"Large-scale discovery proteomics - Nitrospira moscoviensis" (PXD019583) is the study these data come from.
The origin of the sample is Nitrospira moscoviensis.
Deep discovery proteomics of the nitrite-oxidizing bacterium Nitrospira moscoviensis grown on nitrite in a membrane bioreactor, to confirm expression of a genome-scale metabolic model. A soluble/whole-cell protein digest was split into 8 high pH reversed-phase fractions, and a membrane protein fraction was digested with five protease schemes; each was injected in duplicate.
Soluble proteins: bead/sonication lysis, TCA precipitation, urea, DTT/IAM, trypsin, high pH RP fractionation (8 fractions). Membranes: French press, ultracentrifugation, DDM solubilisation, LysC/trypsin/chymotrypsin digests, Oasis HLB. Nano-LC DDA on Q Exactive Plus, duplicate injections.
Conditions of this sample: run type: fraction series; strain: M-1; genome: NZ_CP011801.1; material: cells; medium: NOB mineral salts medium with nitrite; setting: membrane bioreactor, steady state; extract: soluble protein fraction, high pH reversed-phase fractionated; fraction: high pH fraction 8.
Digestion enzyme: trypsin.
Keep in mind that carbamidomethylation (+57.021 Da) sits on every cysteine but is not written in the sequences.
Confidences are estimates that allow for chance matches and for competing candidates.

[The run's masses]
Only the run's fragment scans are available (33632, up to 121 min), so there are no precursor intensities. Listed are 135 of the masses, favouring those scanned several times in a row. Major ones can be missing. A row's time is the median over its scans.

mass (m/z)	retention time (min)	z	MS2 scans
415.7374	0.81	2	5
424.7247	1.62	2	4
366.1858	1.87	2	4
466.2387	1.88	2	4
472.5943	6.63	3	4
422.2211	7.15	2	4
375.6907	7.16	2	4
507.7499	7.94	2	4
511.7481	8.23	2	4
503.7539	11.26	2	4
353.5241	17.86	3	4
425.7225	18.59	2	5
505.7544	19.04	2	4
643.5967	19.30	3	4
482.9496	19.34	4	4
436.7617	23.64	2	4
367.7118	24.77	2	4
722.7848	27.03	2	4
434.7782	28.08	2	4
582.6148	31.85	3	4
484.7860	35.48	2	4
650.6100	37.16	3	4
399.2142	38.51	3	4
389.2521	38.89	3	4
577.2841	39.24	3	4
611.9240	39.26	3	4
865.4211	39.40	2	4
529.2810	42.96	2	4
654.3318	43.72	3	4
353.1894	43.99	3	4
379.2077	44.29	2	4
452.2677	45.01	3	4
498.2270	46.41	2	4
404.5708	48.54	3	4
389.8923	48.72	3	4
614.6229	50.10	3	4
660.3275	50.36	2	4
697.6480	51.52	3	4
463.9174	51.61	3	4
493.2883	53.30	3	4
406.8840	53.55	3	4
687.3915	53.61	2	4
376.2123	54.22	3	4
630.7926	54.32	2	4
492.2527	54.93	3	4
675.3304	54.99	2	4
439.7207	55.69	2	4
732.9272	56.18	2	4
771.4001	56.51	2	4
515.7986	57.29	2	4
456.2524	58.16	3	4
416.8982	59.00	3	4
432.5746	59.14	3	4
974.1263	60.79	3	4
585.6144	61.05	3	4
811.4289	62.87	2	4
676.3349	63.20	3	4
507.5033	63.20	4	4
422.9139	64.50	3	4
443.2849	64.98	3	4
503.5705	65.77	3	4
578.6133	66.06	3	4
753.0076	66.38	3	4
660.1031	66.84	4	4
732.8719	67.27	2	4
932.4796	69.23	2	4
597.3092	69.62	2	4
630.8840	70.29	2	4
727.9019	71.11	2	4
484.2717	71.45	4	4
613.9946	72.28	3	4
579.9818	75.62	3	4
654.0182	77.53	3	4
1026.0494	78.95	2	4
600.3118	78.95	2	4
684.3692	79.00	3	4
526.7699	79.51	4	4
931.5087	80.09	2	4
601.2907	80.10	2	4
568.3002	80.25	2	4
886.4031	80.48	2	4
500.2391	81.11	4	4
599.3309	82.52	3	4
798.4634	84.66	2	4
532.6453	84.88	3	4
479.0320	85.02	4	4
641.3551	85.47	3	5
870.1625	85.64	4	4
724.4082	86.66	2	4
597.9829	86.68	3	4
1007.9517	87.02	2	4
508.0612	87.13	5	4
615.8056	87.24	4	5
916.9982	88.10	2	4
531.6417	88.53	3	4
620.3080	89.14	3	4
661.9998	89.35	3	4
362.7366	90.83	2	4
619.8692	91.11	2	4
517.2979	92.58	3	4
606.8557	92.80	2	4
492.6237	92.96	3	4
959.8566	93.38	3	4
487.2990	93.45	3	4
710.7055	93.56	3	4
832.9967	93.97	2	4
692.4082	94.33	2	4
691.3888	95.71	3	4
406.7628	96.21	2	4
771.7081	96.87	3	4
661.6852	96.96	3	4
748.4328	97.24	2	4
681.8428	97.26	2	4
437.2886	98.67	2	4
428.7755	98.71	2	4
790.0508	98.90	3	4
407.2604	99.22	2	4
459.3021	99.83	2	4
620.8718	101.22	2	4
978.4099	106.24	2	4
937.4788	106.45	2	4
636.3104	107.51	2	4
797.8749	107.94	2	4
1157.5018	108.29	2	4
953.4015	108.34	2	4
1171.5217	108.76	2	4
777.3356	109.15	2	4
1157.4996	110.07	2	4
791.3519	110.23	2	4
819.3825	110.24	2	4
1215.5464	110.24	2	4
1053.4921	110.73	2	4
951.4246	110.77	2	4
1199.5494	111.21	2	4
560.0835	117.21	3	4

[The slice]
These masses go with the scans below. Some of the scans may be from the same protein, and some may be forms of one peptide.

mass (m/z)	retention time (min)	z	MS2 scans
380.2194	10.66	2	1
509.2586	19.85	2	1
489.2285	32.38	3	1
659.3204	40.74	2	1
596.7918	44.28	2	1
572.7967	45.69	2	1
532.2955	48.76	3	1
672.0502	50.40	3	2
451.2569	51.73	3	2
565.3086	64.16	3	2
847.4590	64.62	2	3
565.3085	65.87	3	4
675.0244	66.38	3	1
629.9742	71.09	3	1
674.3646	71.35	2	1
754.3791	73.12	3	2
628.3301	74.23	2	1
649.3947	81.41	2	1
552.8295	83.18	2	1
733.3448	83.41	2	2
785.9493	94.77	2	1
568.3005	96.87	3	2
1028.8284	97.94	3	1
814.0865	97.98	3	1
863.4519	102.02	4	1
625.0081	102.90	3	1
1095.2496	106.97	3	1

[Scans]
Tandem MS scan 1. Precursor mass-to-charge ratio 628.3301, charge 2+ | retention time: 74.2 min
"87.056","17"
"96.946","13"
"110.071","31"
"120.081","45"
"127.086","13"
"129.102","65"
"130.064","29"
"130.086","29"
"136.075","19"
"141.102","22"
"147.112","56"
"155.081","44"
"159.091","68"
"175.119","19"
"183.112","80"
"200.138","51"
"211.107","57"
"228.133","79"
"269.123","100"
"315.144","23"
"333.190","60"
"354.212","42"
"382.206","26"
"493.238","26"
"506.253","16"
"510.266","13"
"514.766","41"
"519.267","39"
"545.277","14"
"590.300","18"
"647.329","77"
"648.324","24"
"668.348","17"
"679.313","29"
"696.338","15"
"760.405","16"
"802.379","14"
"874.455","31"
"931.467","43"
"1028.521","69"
Fragment assignments: imm(N) (87.06), internal PG-CO (127.09), y1-H2O (129.10), y1-NH3 (130.09), y1 (147.11), internal PG (155.08), imm(W) (159.09), a2 (200.14), b2-NH3 (211.11), b2 (228.13), internal NPG (269.12), internal GAW (315.14), y2 (333.19), a4 (354.21), b4 (382.21), y9-NH3 2+ (506.25), internal PGNIGA (510.27), y9 2+ (514.77), y3 (519.27), y4 (590.30), y5 (647.33), y6 (760.41), y7 (874.46), y8 (931.47), y9 (1028.52)
Peptide call: INPGNIGAWWK
Confidence: 0.99

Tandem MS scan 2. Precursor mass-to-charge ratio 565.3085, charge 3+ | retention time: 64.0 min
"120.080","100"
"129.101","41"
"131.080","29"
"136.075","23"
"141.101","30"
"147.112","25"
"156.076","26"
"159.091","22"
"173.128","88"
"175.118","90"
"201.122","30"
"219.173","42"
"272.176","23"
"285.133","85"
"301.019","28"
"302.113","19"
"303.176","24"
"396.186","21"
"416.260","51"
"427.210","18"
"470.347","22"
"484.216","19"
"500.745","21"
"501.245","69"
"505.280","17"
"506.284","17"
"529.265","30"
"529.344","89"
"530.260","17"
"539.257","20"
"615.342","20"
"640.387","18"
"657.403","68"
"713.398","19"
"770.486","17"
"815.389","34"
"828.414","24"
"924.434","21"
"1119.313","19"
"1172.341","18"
Fragment assignments: imm(F) (120.08), y1 (175.12), b2 (285.13), y2 (303.18), internal PPSN (396.19), y3 (416.26), y4 (529.34), y5 (657.40), y6 (770.49), b8 (924.43)
Peptide call: FHPFPPSNLQLIQR
Confidence: 0.99

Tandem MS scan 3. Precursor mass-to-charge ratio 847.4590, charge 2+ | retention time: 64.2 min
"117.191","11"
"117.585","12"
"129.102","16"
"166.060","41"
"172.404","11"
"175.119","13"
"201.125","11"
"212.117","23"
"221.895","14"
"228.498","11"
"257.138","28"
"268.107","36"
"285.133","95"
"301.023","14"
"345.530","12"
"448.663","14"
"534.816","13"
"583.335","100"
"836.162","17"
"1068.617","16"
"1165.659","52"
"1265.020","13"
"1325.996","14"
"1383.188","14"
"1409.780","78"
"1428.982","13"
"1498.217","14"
Fragment assignments: y1 (175.12), a2 (257.14), b2 (285.13), y9 2+ (534.82), y10 2+ (583.34), y9 (1068.62), y10 (1165.66), y12 (1409.78)
Peptide call: FHPFPPSNLQLIQR
Confidence: 0.90

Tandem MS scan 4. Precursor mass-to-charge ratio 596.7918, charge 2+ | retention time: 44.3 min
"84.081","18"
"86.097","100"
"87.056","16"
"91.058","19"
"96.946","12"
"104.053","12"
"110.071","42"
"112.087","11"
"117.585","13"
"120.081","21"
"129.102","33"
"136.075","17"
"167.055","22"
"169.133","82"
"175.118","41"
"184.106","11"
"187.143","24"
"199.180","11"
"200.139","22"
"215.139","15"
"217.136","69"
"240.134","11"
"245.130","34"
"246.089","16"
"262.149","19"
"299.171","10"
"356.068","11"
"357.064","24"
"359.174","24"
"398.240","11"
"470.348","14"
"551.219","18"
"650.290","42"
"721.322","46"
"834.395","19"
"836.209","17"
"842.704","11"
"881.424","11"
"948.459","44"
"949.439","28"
Fragment assignments: imm(L/I) (86.10), imm(N) (87.06), imm(M) (104.05), imm(R-NH3) (112.09), y1 (175.12), a2 (217.14), b2 (245.13), internal MN (246.09), y2 (262.15), internal NLA (299.17), b3 (359.17), internal NLAV (398.24), y4 (551.22), y5 (650.29), y6 (721.32), y8 (948.46)
Peptide call: LMNLAVCESR
Confidence: 0.99

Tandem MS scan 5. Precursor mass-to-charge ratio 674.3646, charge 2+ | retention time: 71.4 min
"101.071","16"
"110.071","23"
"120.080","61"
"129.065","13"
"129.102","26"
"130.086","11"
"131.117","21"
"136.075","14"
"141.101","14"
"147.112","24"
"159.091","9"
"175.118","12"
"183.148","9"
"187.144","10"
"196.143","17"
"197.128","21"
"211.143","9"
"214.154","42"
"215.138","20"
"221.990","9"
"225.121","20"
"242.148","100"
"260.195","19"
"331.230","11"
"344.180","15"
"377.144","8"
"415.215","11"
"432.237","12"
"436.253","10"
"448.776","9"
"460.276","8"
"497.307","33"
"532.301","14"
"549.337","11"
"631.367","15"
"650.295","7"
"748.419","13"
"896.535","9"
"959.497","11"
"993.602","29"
Fragment assignments: a1 (101.07), imm(F) (120.08), y1-H2O (129.10), y1-NH3 (130.09), y1 (147.11), a2 (214.15), b2-NH3 (225.12), b2 (242.15), y2 (260.20), y3 (331.23), internal FDN (377.14), y5 (532.30), y6 (631.37), y9 (959.50)
Peptide call: QIFDNVVSNALK
Confidence: 0.99

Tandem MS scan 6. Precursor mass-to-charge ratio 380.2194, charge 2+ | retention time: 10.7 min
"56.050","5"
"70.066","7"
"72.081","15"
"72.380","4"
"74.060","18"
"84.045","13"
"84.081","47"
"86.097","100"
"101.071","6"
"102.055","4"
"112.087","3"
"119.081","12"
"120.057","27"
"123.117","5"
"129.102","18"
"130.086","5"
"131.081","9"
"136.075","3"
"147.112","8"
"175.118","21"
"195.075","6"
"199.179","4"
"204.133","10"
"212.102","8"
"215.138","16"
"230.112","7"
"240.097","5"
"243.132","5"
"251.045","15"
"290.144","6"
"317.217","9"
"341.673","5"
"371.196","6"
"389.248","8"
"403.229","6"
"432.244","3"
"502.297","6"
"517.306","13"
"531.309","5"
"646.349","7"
Fragment assignments: imm(T) (74.06), imm(E-H2O) (84.05), imm(L/I) (86.10), imm(E) (102.06), imm(R-NH3) (112.09), y1 (175.12), b4 (371.20), y3 (389.25), y6 (646.35)
Peptide call: LGEALTR
Confidence: 0.45
Could also be: IGSVEVR, 0.20; IAEGTIR, 0.05; none of these, 0.30

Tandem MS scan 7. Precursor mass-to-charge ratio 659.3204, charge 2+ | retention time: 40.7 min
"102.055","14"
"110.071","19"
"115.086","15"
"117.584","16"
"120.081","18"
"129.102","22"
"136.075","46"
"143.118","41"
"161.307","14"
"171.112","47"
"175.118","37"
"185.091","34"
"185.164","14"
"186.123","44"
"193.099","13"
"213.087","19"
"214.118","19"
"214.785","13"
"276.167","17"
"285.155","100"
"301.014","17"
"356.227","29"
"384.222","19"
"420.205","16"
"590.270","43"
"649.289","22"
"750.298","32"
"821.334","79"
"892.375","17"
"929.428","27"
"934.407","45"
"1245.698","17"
Fragment assignments: a2 (143.12), b2 (171.11), y1 (175.12), internal NV-CO (186.12), internal NV (214.12), b3 (285.16), a4 (356.23), b4 (384.22), y5 (590.27), y6 (750.30), y7 (821.33), y8 (934.41)
Peptide call: GINVIACPTCGR
Confidence: 0.99

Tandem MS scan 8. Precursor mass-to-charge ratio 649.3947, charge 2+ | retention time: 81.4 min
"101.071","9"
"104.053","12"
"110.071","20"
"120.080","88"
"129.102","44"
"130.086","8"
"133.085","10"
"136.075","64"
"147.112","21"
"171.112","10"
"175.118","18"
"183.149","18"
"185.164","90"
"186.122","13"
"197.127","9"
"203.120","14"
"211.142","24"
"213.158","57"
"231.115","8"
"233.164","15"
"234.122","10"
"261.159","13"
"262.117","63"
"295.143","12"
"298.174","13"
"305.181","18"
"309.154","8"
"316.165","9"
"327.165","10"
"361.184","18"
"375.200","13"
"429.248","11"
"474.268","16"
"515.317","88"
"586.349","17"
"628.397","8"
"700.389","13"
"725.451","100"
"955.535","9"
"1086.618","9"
Fragment assignments: imm(F) (120.08), y1-H2O (129.10), y1-NH3 (130.09), y1 (147.11), internal PL-CO (183.15), a2 (185.16), internal VP (197.13), internal PL (211.14), b2 (213.16), internal LF-CO (233.16), internal FN-CO (234.12), internal LF (261.16), internal FN (262.12), internal PIS (298.17), y3 (305.18), internal FNV (361.18), internal LFN (375.20), b4 (474.27), y5 (515.32), y6 (628.40), y7 (725.45)
Peptide call: VLFNVPLPISAK
Confidence: 0.99

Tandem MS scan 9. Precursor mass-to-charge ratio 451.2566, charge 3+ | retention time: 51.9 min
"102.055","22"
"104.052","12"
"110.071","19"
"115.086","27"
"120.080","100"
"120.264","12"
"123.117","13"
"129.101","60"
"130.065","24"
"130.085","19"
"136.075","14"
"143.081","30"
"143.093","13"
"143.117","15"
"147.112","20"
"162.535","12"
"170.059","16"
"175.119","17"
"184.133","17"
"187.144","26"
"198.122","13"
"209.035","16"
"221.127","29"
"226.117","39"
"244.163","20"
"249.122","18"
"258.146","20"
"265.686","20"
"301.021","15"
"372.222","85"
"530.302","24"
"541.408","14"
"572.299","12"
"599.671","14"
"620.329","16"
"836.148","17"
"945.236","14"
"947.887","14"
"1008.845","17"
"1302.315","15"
Fragment assignments: none made
Peptide call: none found

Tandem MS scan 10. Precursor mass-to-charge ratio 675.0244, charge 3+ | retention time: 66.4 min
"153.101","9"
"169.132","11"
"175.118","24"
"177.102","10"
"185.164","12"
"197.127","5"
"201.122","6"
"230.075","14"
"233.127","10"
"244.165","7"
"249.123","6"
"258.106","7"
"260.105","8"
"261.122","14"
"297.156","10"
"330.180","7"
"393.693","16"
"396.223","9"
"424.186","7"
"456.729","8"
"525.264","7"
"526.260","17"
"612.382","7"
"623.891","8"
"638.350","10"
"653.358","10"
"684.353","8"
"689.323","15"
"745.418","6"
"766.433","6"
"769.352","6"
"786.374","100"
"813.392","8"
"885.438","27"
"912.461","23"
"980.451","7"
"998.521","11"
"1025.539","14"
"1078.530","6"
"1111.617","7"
Fragment assignments: internal VP-CO (169.13), y1 (175.12), internal VP (197.13), internal PY-CO (233.13), b2 (260.11), internal PY (261.12), internal PGAA (297.16), y6 2+ (393.69), internal PGAAV (396.22), internal PYY (424.19), b9 2+ (456.73), internal PGAAVE (525.26), y4 (526.26), b7 (684.35), y5 (689.32), y6-NH3 (769.35), y6 (786.37), y7 (885.44), b9 (912.46), y8 (998.52), b10 (1025.54), y9 (1111.62)
Peptide call: VCKPGAAVEIIVPYYTSR
Confidence: 0.98

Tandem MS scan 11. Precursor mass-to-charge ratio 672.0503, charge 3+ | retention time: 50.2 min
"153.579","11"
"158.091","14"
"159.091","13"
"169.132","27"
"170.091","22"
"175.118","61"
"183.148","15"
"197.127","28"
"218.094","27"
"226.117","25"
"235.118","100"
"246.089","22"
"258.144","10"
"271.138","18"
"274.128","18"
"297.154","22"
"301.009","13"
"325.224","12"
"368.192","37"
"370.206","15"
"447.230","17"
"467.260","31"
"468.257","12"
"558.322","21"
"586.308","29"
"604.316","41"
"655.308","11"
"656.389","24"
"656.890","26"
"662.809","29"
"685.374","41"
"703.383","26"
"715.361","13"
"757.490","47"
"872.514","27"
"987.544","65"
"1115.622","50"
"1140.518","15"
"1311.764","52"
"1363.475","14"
Fragment assignments: y1-NH3 (158.09), internal VP-CO (169.13), y1 (175.12), internal VP (197.13), internal PGA (226.12), b2 (235.12), internal GTV (258.14), internal GAAA (271.14), b3-H2O (274.13), internal PGAA (297.15), internal PVK (325.22), internal PGAAA (368.19), internal PGAAAV (467.26), y10 2+ (558.32), b7-H2O (586.31), b7 (604.32), y12 2+ (656.39), y12 2+ isotope (656.89), b8-H2O (685.37), b8 (703.38), y7 (757.49), y8 (872.51), y9 (987.54), y10 (1115.62), y12 (1311.76)
Peptide call: HPGAAAVVPVKDDGTVVLIR
Confidence: 0.90

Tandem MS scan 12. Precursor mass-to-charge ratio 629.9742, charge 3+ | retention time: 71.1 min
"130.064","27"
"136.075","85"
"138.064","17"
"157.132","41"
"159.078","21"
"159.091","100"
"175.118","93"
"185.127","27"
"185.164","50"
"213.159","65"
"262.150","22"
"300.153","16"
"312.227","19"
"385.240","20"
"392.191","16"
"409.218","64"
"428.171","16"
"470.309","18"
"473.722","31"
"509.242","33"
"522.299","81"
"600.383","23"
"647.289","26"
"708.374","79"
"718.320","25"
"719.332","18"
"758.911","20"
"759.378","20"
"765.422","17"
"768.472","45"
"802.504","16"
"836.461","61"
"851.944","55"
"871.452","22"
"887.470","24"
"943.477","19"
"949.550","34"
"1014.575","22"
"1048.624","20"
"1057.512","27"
Fragment assignments: imm(Y) (136.08), internal AI-CO (157.13), b2 (159.08), imm(W) (159.09), y1 (175.12), internal AI (185.13), y2 (262.15), internal AID (300.15), y3-NH3 (392.19), y3 (409.22), b9 2+ (473.72), b10 2+ (509.24), y4 (522.30), b6 (647.29), y5 (708.37), b7 (718.32), y6 (871.45), y8 (1057.51)
Peptide call: ASDVHHAIDAYWLFSR
Confidence: 0.99
Likely also present: VLVIAYSAVGIR/2 at m/z 630.88, with b2 (213.16), b3 (312.23), y7 (765.42), y8 (836.46), y9 (949.55)

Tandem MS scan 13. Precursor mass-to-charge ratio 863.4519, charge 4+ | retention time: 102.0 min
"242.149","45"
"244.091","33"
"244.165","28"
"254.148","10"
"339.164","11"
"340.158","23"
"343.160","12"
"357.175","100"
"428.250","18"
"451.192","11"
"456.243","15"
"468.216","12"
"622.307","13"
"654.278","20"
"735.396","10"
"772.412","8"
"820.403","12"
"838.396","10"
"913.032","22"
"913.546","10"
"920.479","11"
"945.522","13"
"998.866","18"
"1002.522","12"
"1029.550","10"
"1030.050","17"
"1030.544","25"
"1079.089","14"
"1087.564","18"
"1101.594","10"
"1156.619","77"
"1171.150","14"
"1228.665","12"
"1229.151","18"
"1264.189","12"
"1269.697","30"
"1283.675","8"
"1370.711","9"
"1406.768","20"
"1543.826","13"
Fragment assignments: b2 (242.15), internal QD (244.09), internal VPG (254.15), b3-H2O (339.16), internal PGAN (340.16), internal QDV (343.16), b3 (357.18), a4 (428.25), b4 (456.24), internal PGANQ (468.22), y4 (622.31), y5 (735.40), y12 2+ (772.41), y7 (945.52), y27 3+ (998.87), y17 2+ (1029.55), y17 2+ isotope (1030.05), y17 2+ 2nd isotope (1030.54), y18 2+ (1079.09), y9 (1156.62), y20 2+ (1171.15), y21 2+ (1228.67), y22 2+ (1264.19), y10 (1269.70), y11 (1406.77), y12 (1543.83)
Peptide call: IQDVPGANQADAIVSNSLLHHLPNPLLFWNR via the M+1 peak
Confidence: 0.70
Could also be: IQDVPGAN(deam)QADAIVSNSLLHHLPNPLLFWNR, 0.25; IQDVPGANQ(deam)ADAIVSNSLLHHLPNPLLFWNR, 0.05

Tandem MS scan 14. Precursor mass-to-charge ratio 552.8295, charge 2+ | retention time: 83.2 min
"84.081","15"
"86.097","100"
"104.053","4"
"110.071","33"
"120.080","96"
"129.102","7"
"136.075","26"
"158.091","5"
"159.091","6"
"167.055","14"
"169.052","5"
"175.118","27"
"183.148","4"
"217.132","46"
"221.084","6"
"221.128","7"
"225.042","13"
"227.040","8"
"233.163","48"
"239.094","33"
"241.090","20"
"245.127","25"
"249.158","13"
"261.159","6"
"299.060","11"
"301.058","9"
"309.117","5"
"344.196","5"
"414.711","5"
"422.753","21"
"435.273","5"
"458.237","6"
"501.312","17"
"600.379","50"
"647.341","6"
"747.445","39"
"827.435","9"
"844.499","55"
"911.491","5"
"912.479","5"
Fragment assignments: imm(L/I) (86.10), imm(F) (120.08), y1-NH3 (158.09), y1 (175.12), internal PF-CO (217.13), a2 (233.16), internal PF (245.13), b2 (261.16), internal PFV (344.20), y7 2+ (422.75), internal PFVN (458.24), y4 (501.31), y5 (600.38), y6 (747.45), y7 (844.50)
Peptide call: FLPFVNLVR
Confidence: 0.99

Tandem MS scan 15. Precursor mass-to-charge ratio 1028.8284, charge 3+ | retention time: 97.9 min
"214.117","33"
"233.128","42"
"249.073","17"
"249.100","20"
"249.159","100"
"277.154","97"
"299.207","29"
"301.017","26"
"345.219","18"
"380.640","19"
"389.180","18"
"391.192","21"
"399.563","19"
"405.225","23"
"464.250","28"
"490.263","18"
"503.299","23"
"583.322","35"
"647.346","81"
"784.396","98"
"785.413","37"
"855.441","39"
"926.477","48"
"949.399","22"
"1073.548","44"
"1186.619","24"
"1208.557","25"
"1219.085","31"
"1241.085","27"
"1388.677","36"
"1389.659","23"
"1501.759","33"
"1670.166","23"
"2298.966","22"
Fragment assignments: none made
Peptide call: no peptide assigned

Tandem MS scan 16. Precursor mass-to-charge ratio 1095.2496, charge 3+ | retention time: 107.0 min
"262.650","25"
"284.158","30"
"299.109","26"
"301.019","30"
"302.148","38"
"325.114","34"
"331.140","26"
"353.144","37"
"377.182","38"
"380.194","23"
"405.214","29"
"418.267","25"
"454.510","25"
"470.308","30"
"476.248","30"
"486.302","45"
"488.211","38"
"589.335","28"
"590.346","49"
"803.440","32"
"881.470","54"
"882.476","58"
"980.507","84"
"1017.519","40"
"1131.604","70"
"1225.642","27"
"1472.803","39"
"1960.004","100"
Fragment assignments: internal PGF (302.15), b4 (377.18), internal IYQ (405.21), y4 (418.27), b5 (476.25), internal PGFAD (488.21), b6 (589.34), y6 (590.35), y8 (881.47), y8 isotope (882.48), y18 2+ (980.51), y10 (1131.60), y13 (1472.80), y18 (1960.00)
Peptide call: AASFVLLTSIFTAPGFADEVIHIYQATGLTK via the M+2 peak
Confidence: 0.90

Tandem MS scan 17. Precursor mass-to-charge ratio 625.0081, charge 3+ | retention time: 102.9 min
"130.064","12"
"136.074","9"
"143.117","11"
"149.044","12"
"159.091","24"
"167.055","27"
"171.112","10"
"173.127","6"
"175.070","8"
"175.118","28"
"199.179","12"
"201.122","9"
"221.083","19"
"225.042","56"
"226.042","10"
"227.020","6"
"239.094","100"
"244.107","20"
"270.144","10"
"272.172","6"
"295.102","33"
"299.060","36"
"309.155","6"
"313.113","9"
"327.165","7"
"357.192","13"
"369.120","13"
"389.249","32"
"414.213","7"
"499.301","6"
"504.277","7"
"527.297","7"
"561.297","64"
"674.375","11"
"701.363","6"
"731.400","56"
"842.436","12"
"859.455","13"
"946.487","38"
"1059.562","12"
Fragment assignments: internal IG-CO (143.12), imm(W) (159.09), internal IG (171.11), internal SI-CO (173.13), b2 (175.07), y1 (175.12), internal SI (201.12), internal GW (244.11), b3-H2O (270.14), b4-H2O (327.17), y7-H2O 2+ (357.19), y3 (389.25), internal GLGW (414.21), y4 (504.28), y5 (561.30), y6 (674.38), b7 (701.36), y7 (731.40), y8-NH3 (842.44), y8 (859.46), y9 (946.49), y10 (1059.56)
Peptide call: SSIGLGWLLSQGIGDTLR
Confidence: 0.99

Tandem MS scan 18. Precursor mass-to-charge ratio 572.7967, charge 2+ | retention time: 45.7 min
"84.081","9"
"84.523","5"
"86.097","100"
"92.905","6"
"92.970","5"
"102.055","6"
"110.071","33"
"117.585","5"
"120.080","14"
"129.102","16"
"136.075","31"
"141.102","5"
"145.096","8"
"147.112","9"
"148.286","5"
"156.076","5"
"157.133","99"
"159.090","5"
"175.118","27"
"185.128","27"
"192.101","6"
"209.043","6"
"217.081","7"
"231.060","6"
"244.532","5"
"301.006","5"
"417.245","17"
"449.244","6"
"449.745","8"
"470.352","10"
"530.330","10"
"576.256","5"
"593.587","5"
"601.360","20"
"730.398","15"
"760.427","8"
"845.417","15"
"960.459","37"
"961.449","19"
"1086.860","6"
Fragment assignments: imm(L/I) (86.10), imm(E) (102.06), a2 (157.13), y1 (175.12), b2 (185.13), internal DD (231.06), y3 (417.25), y4 (530.33), y5 (601.36), y6 (730.40), y8 (960.46)
Peptide call: ALDDEAIIER
Confidence: 0.90

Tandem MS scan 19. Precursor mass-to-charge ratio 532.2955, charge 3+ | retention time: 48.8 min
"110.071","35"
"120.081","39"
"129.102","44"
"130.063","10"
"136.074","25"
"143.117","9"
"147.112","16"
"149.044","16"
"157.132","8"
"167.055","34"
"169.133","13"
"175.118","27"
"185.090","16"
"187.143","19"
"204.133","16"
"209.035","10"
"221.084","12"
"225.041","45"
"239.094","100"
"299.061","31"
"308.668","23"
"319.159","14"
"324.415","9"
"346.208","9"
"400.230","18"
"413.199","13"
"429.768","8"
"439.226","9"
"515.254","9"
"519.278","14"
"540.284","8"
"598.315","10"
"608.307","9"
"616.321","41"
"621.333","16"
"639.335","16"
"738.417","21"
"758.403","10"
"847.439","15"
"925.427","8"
Fragment assignments: imm(H) (110.07), y1-H2O (129.10), y1 (147.11), y2 (204.13), y6 2+ (308.67), y3 (319.16), internal PSLD (413.20), b4 (439.23), y5 (519.28), b5 (540.28), y6-H2O (598.32), y6 (616.32), b6-H2O (621.33), b6 (639.34), b7 (738.42), y8 (758.40)
Peptide call: TSHITVVVAAPSLDGK
Confidence: 0.99

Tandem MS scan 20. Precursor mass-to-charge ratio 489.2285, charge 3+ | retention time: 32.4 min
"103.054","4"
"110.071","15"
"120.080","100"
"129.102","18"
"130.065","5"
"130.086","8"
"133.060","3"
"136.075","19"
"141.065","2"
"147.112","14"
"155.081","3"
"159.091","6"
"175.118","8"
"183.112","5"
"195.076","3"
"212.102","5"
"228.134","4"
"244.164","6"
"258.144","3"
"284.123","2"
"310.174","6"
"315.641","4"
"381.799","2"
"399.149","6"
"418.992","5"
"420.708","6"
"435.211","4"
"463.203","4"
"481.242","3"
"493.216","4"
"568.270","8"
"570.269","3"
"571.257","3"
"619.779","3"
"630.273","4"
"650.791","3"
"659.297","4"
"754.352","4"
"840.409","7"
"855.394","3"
Fragment assignments: imm(H) (110.07), y1 (175.12), b2 (228.13), y5 2+ (315.64), y7 2+ (420.71), y4 (493.22), y10 2+ (571.26), y11 2+ (619.78), y5 (630.27), y7 (840.41)
Peptide call: LNPGEDPLHCASR
Confidence: 0.90

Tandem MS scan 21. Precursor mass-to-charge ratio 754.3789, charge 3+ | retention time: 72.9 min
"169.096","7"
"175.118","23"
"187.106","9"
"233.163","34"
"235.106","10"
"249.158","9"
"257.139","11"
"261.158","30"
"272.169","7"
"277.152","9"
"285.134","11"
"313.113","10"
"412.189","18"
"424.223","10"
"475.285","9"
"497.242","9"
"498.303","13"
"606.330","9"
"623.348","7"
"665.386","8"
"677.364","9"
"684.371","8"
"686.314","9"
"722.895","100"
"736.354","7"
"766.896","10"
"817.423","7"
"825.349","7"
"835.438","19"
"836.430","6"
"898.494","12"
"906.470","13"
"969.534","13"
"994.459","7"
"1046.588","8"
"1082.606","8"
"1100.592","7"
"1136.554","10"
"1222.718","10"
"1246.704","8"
Fragment assignments: b3-H2O (313.11), b7-H2O 2+ (412.19), y5 (475.29), b9-H2O 2+ (497.24), y6 (606.33), y7 (677.36), b6-H2O (686.31), y9-H2O (817.42), y9 (835.44), y10 (906.47), b9-NH3 (994.46), y12 (1136.55)
Peptide call: QSDYPLHIGITEAGTAMTGAVK via the M+1 peak
Confidence: 0.90

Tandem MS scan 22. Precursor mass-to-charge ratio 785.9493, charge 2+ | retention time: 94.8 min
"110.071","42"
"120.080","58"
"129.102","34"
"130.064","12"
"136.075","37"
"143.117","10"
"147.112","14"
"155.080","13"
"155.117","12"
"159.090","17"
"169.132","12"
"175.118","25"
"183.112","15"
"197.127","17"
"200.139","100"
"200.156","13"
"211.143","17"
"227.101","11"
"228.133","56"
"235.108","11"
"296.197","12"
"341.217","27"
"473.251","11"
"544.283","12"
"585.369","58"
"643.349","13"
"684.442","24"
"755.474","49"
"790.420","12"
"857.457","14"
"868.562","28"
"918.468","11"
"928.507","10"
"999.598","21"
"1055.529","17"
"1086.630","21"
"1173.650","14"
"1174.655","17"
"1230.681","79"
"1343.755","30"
Fragment assignments: internal VP-CO (169.13), y1 (175.12), internal VP (197.13), a2 (200.14), internal PL (211.14), b2 (228.13), b3 (341.22), y5 (585.37), y6 (684.44), y7 (755.47), y8 (868.56), y9 (999.60), y10 (1086.63), y11 (1173.65), y11 isotope (1174.66), y12 (1230.68), y13 (1343.76)
Peptide call: NLLGSSMIAVPLLSR
Confidence: 0.99

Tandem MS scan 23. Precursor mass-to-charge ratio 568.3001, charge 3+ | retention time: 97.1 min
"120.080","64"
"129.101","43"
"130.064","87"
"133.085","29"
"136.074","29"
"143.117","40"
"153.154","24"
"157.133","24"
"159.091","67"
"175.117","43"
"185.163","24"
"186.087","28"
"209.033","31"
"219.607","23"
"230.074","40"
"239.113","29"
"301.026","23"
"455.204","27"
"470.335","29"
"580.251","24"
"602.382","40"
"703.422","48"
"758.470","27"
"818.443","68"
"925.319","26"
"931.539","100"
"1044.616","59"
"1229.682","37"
Fragment assignments: none made
Peptide call: unassigned

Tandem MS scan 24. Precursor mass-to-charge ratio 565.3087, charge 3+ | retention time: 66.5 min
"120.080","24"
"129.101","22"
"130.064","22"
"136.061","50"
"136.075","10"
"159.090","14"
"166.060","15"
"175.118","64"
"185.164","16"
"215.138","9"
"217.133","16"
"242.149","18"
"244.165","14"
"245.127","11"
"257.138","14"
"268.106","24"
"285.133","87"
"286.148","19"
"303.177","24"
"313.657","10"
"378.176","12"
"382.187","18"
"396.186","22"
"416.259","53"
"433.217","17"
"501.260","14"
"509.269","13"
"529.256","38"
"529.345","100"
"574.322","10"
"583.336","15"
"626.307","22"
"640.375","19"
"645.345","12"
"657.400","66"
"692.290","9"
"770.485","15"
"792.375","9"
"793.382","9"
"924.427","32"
The same precursor as scan 2, but 3 min later. Recurring here: that scan's b2, b8, y1, y2, y3, y4, y5 and y6.
Fragment assignments: imm(F) (120.08), y1 (175.12), internal PF-CO (217.13), internal LQ (242.15), internal PF (245.13), a2 (257.14), b2 (285.13), y2-NH3 (286.15), y2 (303.18), b5 2+ (313.66), b3 (382.19), internal PPSN (396.19), y3 (416.26), a4 (501.26), internal PPSNL (509.27), b4 (529.26), y4 (529.35), y10 2+ (583.34), b5 (626.31), y5-NH3 (640.38), y5 (657.40), y6 (770.49), b7-H2O (792.38), b7-H2O isotope (793.38), b8 (924.43)
Peptide call: FHPFPPSNLQLIQR
Confidence: 0.99

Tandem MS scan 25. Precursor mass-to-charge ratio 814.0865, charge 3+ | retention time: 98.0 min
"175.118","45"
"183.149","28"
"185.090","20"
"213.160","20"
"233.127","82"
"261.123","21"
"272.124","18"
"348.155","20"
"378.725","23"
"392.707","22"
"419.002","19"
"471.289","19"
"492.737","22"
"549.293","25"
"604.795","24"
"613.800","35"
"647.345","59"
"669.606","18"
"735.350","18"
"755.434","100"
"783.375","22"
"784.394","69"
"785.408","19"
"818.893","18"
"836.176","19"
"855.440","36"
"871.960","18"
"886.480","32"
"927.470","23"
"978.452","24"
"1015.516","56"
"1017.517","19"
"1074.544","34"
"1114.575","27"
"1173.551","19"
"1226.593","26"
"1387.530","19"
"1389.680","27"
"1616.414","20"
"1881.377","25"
Fragment assignments: y1 (175.12), internal AEA (272.12), b8 2+ (492.74), b10-H2O 2+ (604.80), b10 2+ (613.80), y7 (755.43), y8 (886.48), y9 (1015.52), y10 (1114.58), b10 (1226.59)
Peptide call: QQLDRDEVLEVVEMPLAEAVR via the M+1 peak
Confidence: 0.90

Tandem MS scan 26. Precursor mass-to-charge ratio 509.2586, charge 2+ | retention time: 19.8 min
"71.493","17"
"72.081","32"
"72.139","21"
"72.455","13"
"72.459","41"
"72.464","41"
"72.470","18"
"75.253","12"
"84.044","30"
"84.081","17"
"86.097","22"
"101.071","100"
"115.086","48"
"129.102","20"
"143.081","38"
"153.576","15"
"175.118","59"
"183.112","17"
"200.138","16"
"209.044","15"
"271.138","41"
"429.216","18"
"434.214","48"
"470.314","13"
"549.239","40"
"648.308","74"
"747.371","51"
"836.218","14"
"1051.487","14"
Fragment assignments: imm(V) (72.08), imm(Q-NH3) (84.04), imm(Q) (101.07), a2 (115.09), b2 (143.08), y1 (175.12), b3 (271.14), y7-H2O 2+ (429.22), y3 (434.21), y4 (549.24), y5 (648.31), y6 (747.37)
Peptide call: AAQVVDCVR
Confidence: 0.99

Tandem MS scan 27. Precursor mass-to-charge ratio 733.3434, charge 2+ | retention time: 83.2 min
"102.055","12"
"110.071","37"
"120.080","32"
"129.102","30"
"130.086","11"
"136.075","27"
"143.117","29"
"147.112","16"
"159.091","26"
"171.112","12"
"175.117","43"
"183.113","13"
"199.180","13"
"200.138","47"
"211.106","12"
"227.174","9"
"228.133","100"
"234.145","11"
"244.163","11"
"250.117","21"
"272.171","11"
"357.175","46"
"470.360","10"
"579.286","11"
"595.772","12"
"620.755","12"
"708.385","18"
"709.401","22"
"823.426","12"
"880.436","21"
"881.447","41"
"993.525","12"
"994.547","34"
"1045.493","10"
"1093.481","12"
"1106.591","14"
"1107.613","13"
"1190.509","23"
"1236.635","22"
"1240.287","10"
Fragment assignments: imm(E) (102.06), imm(H) (110.07), y1 (175.12), a2 (200.14), b2-NH3 (211.11), b2 (228.13)
Peptide call: LNPGEDPLHCASR
Confidence: 0.60
Could also be: none of these, 0.40

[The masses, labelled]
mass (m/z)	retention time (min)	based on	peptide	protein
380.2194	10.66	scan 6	LGEALTR (only a guess)	-
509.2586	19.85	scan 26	AAQVVDCVR	ispG
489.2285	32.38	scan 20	LNPGEDPLHCASR	nudF
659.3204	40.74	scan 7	GINVIACPTCGR	ispG
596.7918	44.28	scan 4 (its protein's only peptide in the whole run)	LMNLAVCESR	rimI (rests on one peptide)
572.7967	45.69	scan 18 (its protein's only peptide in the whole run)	ALDDEAIIER	mag (rests on one peptide)
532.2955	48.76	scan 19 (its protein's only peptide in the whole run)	TSHITVVVAAPSLDGK	rplV (rests on one peptide)
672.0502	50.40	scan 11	HPGAAAVVPVKDDGTVVLIR	nudF
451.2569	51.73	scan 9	unknown	-
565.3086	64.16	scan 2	FHPFPPSNLQLIQR	Response regulatory domain-containing protein (A0A0K2GH57)
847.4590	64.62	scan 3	FHPFPPSNLQLIQR	Response regulatory domain-containing protein (A0A0K2GH57)
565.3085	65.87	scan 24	FHPFPPSNLQLIQR	Response regulatory domain-containing protein (A0A0K2GH57)
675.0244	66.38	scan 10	VCKPGAAVEIIVPYYTSR	Uncharacterized protein (A0A0K2GH28)
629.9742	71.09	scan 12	ASDVHHAIDAYWLFSR	ispG
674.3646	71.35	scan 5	QIFDNVVSNALK	histidine kinase (A0A0K2GHJ7)
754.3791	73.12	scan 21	QSDYPLHIGITEAGTAMTGAVK via the M+1 peak	ispG
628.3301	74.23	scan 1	INPGNIGAWWK	ispG
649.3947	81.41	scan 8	VLFNVPLPISAK	Uncharacterized protein (A0A0K2GDB2)
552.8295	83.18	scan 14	FLPFVNLVR	Uncharacterized protein (A0A0K2GDB2)
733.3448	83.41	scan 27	LNPGEDPLHCASR (uncertain)	nudF, if the peptide is right
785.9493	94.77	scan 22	NLLGSSMIAVPLLSR	histidine kinase (A0A0K2GHJ7)
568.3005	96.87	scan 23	unknown	-
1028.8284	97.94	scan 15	unknown	-
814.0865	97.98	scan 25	QQLDRDEVLEVVEMPLAEAVR via the M+1 peak	nudF
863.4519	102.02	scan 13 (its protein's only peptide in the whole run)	IQDVPGANQADAIVSNSLLHHLPNPLLFWNR via the M+1 peak (uncertain)	Methyltransferase domain-containing protein (A0A0K2GAA0) (rests on one peptide)
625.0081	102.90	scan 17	SSIGLGWLLSQGIGDTLR	ispG
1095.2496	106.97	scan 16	AASFVLLTSIFTAPGFADEVIHIYQATGLTK via the M+2 peak	nudF

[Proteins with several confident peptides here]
- Scans 1, 7, 12, 17, 21 and 26: 6 peptides of 4-hydroxy-3-methylbut-2-en-1-yl diphosphate synthase (flavodoxin) (ispG, A0A0K2G879). These scans cover residues 93-112, 177-232 and 259-270 of its 394 residues.
- Scans 5 and 22: 2 peptides of histidine kinase (NITMOv2_4036, A0A0K2GHJ7). These scans cover residues 373-387 and 562-573 of its 686 residues.
- Scans 8 and 14: 2 peptides of Uncharacterized protein (NITMOv2_2515, A0A0K2GDB2). These scans cover residues 120-128 and 157-168 of its 312 residues.
- Scans 11, 16, 20 and 25: 4 peptides of GDP-mannose pyrophosphatase (nudF, A0A0K2G6W8). These scans cover residues 33-52, 70-82, 92-122 and 125-145 of its 171 residues. Scan 27 may belong here too.